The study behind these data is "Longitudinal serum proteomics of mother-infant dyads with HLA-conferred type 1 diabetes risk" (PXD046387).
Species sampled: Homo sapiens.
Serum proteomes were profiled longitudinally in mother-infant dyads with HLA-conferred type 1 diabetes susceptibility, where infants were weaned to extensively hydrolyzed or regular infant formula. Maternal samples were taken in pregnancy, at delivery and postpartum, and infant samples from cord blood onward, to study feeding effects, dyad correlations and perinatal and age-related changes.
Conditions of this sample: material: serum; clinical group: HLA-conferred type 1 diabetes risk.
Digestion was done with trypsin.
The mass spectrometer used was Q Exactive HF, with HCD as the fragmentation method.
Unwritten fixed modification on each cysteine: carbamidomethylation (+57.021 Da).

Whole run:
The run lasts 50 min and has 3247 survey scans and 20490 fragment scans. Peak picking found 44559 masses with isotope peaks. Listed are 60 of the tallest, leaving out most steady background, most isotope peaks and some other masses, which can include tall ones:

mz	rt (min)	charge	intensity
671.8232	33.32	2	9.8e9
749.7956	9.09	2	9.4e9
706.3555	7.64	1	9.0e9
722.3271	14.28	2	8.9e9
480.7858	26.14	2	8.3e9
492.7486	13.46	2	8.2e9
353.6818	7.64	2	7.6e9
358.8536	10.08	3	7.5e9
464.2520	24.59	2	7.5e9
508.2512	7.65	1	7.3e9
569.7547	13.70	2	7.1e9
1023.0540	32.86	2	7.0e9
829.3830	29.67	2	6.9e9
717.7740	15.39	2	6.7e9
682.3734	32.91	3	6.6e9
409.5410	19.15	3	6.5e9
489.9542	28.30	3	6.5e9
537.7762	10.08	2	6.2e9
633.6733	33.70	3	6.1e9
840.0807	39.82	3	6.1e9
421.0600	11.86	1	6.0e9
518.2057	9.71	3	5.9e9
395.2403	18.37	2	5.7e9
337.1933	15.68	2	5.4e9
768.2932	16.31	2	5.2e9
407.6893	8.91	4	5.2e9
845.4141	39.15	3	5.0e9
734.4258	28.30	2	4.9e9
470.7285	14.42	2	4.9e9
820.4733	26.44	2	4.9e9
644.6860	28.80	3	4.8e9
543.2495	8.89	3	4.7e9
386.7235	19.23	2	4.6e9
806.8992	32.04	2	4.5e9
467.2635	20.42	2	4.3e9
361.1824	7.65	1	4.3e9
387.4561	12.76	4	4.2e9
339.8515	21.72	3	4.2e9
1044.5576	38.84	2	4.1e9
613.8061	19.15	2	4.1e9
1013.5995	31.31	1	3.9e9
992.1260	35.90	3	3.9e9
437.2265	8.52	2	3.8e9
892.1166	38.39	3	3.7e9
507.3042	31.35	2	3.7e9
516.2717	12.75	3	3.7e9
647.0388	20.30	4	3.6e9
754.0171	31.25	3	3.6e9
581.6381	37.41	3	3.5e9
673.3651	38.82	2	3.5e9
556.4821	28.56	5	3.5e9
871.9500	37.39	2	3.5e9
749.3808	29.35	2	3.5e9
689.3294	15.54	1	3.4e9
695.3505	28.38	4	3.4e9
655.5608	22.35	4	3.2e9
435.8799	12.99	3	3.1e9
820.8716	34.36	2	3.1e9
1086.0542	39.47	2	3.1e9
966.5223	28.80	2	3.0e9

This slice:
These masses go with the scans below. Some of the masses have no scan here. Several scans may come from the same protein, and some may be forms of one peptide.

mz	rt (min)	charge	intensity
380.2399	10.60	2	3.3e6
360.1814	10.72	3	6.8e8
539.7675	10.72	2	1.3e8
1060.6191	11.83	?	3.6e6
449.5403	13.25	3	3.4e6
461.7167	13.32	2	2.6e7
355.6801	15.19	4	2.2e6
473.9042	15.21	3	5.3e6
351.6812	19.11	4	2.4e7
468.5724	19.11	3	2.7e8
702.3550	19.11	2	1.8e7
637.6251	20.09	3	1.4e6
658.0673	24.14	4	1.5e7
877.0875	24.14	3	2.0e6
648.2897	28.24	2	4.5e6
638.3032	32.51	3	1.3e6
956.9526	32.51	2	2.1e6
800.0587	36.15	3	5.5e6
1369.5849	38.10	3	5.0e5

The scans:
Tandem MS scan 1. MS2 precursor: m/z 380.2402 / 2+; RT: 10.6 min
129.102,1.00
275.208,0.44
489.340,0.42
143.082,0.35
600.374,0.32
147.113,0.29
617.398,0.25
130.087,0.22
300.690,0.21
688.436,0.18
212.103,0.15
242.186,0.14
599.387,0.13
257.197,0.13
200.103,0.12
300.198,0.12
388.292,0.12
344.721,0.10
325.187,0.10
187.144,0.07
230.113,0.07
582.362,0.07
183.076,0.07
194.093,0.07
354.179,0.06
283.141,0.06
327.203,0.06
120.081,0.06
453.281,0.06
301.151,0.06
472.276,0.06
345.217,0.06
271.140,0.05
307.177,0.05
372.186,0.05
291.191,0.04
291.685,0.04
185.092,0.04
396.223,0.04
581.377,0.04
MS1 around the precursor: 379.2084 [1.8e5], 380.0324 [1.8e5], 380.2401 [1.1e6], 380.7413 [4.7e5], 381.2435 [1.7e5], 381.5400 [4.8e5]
Ions assigned:
147.113: y1 +K
275.208: y2 +K
388.292: y3 +I
489.340: y4 +T
617.398: y5 +Q
688.436: y6 +A
344.721: y6 2+
143.082: b2 +AA
271.140: b3 +Q
372.186: b4 +T
129.102: y1-H2O
130.087: y1-NH3
257.197: y2-H2O
599.387: y5-H2O
600.374: y5-NH3
300.198: y5-H2O 2+
300.690: y5-NH3 2+
354.179: b4-H2O
200.103: internal-AQ
212.103: internal-QT-H2O
230.113: internal-QT
242.186: internal-IK
283.141: internal-AQT-H2O
301.151: internal-AQT
Ranked matches: {"AAQTIKK": 0.99}

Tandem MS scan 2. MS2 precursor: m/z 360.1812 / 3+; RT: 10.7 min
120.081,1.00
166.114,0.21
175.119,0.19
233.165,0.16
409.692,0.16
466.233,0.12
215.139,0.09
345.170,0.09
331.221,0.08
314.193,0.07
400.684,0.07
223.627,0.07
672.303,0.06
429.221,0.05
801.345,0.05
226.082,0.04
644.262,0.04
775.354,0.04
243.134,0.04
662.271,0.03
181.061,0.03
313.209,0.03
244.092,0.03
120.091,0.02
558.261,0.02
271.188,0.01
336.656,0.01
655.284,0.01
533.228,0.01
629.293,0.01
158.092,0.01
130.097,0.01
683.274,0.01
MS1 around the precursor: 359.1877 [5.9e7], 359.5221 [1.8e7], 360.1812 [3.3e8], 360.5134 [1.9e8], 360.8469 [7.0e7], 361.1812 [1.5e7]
Ions assigned:
175.119: y1 +R
331.221: y2 +R
166.114: y2 2+
223.627: y3 2+ +D
345.170: y5 2+ +NE
409.692: y6 2+ +E
466.233: y7 2+ +L
158.092: y1-NH3
313.209: y2-H2O
314.193: y2-NH3
429.221: y3-NH3
558.261: y4-NH3
672.303: y5-NH3
336.656: y5-NH3 2+
801.345: y6-NH3
400.684: y6-H2O 2+
233.165: a2
215.139: internal-LE-CO
226.082: internal-EN-H2O
243.134: internal-LE
244.092: internal-EN
120.081: imm. F
Ranked matches: {"FLENEDRR": 0.99}

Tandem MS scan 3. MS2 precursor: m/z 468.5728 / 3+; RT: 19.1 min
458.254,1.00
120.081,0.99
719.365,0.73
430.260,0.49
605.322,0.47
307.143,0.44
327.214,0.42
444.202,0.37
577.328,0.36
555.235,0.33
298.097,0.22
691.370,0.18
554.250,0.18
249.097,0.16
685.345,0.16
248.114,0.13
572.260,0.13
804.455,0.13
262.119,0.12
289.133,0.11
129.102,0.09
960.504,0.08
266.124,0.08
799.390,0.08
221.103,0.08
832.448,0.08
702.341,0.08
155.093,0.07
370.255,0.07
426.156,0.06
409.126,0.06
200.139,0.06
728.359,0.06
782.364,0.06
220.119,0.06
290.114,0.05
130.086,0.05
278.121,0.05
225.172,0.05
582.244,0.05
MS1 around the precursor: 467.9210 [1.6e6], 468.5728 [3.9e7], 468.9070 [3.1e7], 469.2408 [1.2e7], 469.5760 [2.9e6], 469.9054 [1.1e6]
Ions assigned:
307.143: y2 +CK
444.202: y3 +H
572.260: y4 +Q
685.345: y5 +I
799.390: y6 +N
327.214: b3 +RLG
458.254: b4 +M
605.322: b5 +F
719.365: b6 +N
832.448: b7 +I
960.504: b8 +Q
129.102: y1-H2O
130.086: y1-NH3
289.133: y2-H2O
290.114: y2-NH3
554.250: y4-H2O
555.235: y4-NH3
278.121: y4-NH3 2+
782.364: y6-NH3
702.341: b6-NH3
430.260: a4
577.328: a5
691.370: a6
804.455: a7
262.119: internal-FN
266.124: internal-QH
298.097: internal-HC
426.156: internal-QHC
120.081: imm. F
Ranked matches: {"RLGMFNIQHCK": 0.99}

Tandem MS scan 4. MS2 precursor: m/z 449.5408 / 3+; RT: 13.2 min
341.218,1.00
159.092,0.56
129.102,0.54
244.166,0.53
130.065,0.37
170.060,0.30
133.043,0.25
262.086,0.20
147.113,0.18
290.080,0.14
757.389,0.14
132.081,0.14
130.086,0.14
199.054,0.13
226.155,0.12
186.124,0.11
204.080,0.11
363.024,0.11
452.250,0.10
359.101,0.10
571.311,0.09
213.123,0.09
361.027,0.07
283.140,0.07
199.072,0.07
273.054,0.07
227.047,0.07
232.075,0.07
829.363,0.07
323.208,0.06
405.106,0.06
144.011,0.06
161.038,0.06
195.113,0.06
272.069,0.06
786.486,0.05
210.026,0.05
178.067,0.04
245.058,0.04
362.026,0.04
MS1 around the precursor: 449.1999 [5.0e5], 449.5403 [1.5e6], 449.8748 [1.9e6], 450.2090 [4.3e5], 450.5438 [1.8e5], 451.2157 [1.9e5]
Ions assigned:
147.113: y1 +K
244.166: y2 +P
341.218: y3 +P
571.311: y5 +TE
757.389: y6 +W
290.080: b2 +CE
405.106: b3 +D
129.102: y1-H2O
130.086: y1-NH3
226.155: y2-H2O
323.208: y3-H2O
452.250: y4-H2O
272.069: b2-H2O
133.043: a1
262.086: a2
186.124: internal-GK
195.113: internal-PP
159.092: imm. W
Ranked matches: {"CEDGKWTEPPK": 0.99}

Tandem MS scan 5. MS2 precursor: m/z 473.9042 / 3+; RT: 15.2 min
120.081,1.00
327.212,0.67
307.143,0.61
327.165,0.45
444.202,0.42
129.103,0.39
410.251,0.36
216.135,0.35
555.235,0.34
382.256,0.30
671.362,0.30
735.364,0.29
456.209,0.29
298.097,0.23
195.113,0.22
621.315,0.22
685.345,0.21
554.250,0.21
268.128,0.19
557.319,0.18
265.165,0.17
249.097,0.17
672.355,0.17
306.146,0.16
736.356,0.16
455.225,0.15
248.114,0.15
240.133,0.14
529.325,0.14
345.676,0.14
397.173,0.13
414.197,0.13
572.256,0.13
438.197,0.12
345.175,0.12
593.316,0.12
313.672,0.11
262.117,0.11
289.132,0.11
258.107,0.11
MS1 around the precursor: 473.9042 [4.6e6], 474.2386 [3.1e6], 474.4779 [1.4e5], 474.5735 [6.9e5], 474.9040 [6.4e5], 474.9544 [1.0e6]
Relative to scan 3, the neutral mass is about 15.99 Da heavier. Shared peaks include that scan's b3, y2, y3, y4 and y5. Shifted by that mass: scan 3's b5 to 621.315, b6 to 735.364.
Ions assigned:
307.143: y2 +CK
444.202: y3 +H
572.256: y4 +Q
685.345: y5 +I
327.212: b3 +RLG
621.315: b5 +M[Oxidation]F
735.364: b6 +N
129.103: y1-H2O
289.132: y2-H2O
554.250: y4-H2O
555.235: y4-NH3
410.251: b4-CH4SO
557.319: b5-CH4SO
671.362: b6-CH4SO
120.081: imm. F
Ranked matches: {"RLGM[Oxidation]FNIQHCK": 0.99}

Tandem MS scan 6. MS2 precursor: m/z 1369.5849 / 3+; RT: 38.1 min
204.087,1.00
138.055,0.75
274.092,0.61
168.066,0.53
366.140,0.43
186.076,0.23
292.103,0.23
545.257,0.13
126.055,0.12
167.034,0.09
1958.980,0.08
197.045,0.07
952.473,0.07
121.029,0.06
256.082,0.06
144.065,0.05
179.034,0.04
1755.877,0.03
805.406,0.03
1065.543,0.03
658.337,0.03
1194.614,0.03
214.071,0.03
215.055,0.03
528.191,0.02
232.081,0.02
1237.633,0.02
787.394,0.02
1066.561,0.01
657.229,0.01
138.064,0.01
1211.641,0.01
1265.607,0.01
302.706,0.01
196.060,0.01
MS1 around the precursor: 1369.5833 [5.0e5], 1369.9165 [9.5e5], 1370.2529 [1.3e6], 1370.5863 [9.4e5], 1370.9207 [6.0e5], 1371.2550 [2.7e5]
Ions assigned:
545.257: y5
658.337: y6 +L
805.406: y7 +F
952.473: y8 +F
1237.633: y11 +TAI
1211.641: b11
787.394: b8-NH3
1194.614: b11-NH3
138.055: HexNAc fragment oxonium
144.065: HexNAc fragment oxonium
168.066: HexNAc-2H2O oxonium
186.076: HexNAc-H2O oxonium
204.087: HexNAc oxonium
274.092: NeuAc-H2O oxonium
292.103: NeuAc oxonium
366.140: HexHexNAc oxonium
528.191: Hex2HexNAc oxonium
657.229: HexHexNAcNeuAc oxonium
1755.877: Y0
1958.980: Y1
Ranked matches: {"YLGNATAIFFLPDEGK plus an N-glycan near 2351 Da; its composition is open": 0.90}

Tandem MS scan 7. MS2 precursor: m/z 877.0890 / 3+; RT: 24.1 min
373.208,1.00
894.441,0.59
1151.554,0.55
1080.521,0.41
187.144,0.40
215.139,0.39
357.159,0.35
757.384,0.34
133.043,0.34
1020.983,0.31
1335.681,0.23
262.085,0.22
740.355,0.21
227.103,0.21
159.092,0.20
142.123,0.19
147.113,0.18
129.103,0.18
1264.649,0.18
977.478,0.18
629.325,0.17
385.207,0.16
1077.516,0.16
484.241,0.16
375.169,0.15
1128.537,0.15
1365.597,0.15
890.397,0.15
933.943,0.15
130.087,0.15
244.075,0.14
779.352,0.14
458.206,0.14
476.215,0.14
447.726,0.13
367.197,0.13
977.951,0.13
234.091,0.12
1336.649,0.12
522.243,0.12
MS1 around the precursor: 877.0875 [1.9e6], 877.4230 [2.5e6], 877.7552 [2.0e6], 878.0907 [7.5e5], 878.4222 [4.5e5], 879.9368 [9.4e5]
Ions assigned:
147.113: y1 +K
373.208: y3 +PE
629.325: y5 +QQ
757.384: y6 +Q
894.441: y7 +H
447.726: y7 2+
1080.521: y8 +W
1151.554: y9 +A
1264.649: y10 +I
1335.681: y11 +A
933.943: y16 2+
1020.983: y18 2+ +SS
1077.516: y19 2+ +L
215.139: b2 +LT
375.169: b3 +C
476.215: b4 +T
1365.597: b13
129.103: y1-H2O
130.087: y1-NH3
484.241: y4-NH3
740.355: y6-NH3
357.159: b3-H2O
458.206: b4-H2O
187.144: a2
227.103: internal-PE
234.091: internal-TC-CO
244.075: internal-TC-H2O
262.085: internal-TC
522.243: internal-HQQQ
133.043: imm. C(cam)
159.092: imm. W
Ranked matches: {"LTCTLSSGHSSYAIAWHQQQPEK": 0.99}

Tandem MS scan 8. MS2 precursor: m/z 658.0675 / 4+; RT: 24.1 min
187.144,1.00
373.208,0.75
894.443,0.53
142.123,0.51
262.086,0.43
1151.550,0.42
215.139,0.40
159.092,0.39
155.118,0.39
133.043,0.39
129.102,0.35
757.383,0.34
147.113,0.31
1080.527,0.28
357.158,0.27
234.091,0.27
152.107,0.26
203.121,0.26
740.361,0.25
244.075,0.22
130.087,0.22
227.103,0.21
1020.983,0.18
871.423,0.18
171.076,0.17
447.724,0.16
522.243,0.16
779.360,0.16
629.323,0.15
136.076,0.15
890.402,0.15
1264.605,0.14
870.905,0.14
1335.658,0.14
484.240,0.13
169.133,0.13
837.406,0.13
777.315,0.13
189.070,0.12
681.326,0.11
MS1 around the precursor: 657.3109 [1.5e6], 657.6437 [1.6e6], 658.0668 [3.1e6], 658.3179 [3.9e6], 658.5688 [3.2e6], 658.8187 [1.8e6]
The same neutral mass as scan 7, at another charge and at about the same time. The peaks in common include scan 7's y3, y5, y6, y7, y7 2+, y8, y9 and y18 2+.
Ions assigned:
147.113: y1 +K
373.208: y3 +PE
629.323: y5 +QQ
757.383: y6 +Q
894.443: y7 +H
447.724: y7 2+
1080.527: y8 +W
1151.550: y9 +A
1020.983: y18 2+
215.139: b2 +LT
129.102: y1-H2O
130.087: y1-NH3
484.240: y4-NH3
740.361: y6-NH3
357.158: b3-H2O
187.144: a2
227.103: internal-PE
234.091: internal-TC-CO
244.075: internal-TC-H2O
262.086: internal-TC
522.243: internal-HQQQ
133.043: imm. C(cam)
136.076: imm. Y
159.092: imm. W
Ranked matches: {"LTCTLSSGHSSYAIAWHQQQPEK": 0.90}

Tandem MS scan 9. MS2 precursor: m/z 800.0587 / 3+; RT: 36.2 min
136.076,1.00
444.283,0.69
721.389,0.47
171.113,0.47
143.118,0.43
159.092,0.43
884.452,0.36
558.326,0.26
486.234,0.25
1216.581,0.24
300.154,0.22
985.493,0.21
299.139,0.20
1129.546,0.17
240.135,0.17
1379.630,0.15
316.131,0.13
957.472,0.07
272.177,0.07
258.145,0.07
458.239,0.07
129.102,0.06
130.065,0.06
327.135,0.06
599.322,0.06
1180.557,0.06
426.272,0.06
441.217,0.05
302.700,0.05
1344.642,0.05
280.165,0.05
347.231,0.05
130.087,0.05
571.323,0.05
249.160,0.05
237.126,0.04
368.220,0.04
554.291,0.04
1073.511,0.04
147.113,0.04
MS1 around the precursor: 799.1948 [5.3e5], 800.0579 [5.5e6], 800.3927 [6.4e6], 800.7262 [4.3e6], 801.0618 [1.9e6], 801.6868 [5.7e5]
Ions assigned:
147.113: y1 +K
347.231: y3 +SL
444.283: y4 +P
558.326: y5 +N
721.389: y6 +Y
884.452: y7 +Y
985.493: y8 +T
1129.546: y10 +GS
1216.581: y11 +S
1379.630: y12 +Y
171.113: b2 +GL
300.154: b3 +E
486.234: b4 +W
599.322: b5 +I
129.102: y1-H2O
130.087: y1-NH3
426.272: y4-H2O
143.118: a2
458.239: a4
571.323: a5
240.135: internal-IGS-H2O
258.145: internal-IGS
299.139: internal-YY-CO
316.131: internal-EW
327.135: internal-YY
136.076: imm. Y
159.092: imm. W
Ranked matches: {"GLEWIGSIYYSGSTYYNPSLK": 0.99}

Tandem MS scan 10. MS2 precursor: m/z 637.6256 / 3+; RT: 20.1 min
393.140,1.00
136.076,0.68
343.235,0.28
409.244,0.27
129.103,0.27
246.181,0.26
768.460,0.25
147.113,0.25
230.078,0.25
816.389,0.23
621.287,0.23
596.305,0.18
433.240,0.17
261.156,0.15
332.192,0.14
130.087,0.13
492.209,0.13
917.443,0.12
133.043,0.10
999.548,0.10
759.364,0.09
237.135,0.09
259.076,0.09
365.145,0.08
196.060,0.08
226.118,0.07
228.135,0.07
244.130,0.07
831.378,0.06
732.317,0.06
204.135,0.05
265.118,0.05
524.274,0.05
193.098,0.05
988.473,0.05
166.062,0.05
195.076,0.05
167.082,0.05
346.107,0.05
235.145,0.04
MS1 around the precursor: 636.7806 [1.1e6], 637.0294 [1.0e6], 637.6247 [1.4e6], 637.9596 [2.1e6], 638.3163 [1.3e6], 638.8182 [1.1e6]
Ions assigned:
147.113: y1 +K
204.135: y2 +G
261.156: y3 +G
332.192: y4 +A
433.240: y5 +T
596.305: y6 +Y
759.364: y7 +Y
816.389: y8 +G
917.443: y9 +T
988.473: y10 +A
244.130: b2 +DK
129.103: y1-H2O
130.087: y1-NH3
226.118: b2-H2O
133.043: imm. C(cam)
136.076: imm. Y
Ranked matches: {"DKVQYECATGYYTAGGK": 0.99}

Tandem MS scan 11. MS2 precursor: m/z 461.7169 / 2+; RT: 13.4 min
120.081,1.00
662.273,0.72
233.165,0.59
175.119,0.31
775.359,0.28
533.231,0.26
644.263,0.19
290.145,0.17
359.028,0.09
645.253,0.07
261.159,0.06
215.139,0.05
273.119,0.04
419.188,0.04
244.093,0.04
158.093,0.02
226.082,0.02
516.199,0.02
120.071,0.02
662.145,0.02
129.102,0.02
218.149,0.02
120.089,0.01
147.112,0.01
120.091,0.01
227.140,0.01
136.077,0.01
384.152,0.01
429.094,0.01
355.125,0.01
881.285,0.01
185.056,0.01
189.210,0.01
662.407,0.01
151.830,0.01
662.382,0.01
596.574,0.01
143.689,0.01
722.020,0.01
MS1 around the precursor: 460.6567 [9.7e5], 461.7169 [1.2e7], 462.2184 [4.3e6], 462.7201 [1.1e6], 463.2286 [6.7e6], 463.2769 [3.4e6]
Ions assigned:
175.119: y1 +R
290.145: y2 +D
419.188: y3 +E
533.231: y4 +N
662.273: y5 +E
775.359: y6 +L
261.159: b2 +FL
158.093: y1-NH3
273.119: y2-NH3
516.199: y4-NH3
644.263: y5-H2O
645.253: y5-NH3
233.165: a2
226.082: internal-EN-H2O
244.093: internal-EN
120.081: imm. F
Ranked matches: {"FLENEDR": 0.99}

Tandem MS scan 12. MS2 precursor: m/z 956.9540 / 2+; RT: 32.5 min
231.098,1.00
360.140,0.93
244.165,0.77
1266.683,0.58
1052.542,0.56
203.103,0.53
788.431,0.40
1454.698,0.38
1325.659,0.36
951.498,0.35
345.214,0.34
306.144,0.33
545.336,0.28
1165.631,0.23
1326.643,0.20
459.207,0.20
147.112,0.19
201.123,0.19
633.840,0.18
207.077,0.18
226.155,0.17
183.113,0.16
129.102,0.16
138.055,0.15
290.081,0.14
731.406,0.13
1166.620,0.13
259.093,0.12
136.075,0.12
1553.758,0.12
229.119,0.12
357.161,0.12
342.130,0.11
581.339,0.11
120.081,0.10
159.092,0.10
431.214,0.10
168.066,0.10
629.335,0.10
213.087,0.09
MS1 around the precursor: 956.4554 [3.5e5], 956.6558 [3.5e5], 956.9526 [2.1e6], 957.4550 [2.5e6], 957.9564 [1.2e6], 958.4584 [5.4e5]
Ions assigned:
147.112: y1 +K
244.165: y2 +P
345.214: y3 +T
545.336: y5 +SL
731.406: y6 +W
788.431: y7 +G
951.498: y8 +Y
1052.542: y9 +T
1165.631: y10 +L
1325.659: y11 +C
1454.698: y12 +E
1553.758: y13 +V
231.098: b2 +TE
360.140: b3 +E
459.207: b4 +V
129.102: y1-H2O
226.155: y2-H2O
213.087: b2-H2O
342.130: b3-H2O
203.103: a2
431.214: a4
183.113: internal-SL-H2O
201.123: internal-SL
229.119: internal-EV
259.093: internal-EE
290.081: internal-EC
136.075: imm. Y
159.092: imm. W
Ranked matches: {"TEEVECLTYGWSLTPK": 0.99}

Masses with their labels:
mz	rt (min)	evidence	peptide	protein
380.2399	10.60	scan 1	AAQTIKK	ITIH1
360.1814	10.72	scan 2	FLENEDRR	SERPINA1
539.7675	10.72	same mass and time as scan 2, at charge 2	FLENEDRR	SERPINA1
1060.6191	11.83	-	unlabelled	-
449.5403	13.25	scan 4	CEDGKWTEPPK	F13B
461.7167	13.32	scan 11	FLENEDR	SERPINA1
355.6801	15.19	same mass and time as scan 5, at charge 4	RLGM[Oxidation]FNIQHCK	SERPINA1
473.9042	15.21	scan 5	RLGM[Oxidation]FNIQHCK	SERPINA1
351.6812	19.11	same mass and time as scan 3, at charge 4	RLGMFNIQHCK	SERPINA1
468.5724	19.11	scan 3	RLGMFNIQHCK	SERPINA1
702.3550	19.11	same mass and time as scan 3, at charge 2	RLGMFNIQHCK	SERPINA1
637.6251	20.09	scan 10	DKVQYECATGYYTAGGK	F13B
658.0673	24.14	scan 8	LTCTLSSGHSSYAIAWHQQQPEK	IGLV4-69
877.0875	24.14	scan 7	LTCTLSSGHSSYAIAWHQQQPEK	IGLV4-69
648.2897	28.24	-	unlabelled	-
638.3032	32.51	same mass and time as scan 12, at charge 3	TEEVECLTYGWSLTPK	F13B
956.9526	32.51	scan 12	TEEVECLTYGWSLTPK	F13B
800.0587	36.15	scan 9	GLEWIGSIYYSGSTYYNPSLK	IGHV4-39
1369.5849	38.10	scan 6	YLGNATAIFFLPDEGK plus an N-glycan near 2351 Da; its composition is open	SERPINA1

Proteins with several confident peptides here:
- Scans 2, 3, 5, 6 and 11: 4 peptides of Alpha-1-antitrypsin (SERPINA1, P01009). These scans cover residues 247-257, 268-283 and 299-306 of its 418 residues.
- Scans 4, 10 and 12: 3 peptides of Coagulation factor XIII B chain (F13B, P05160). These scans cover residues 174-190, 192-207 and 316-326 of its 661 residues.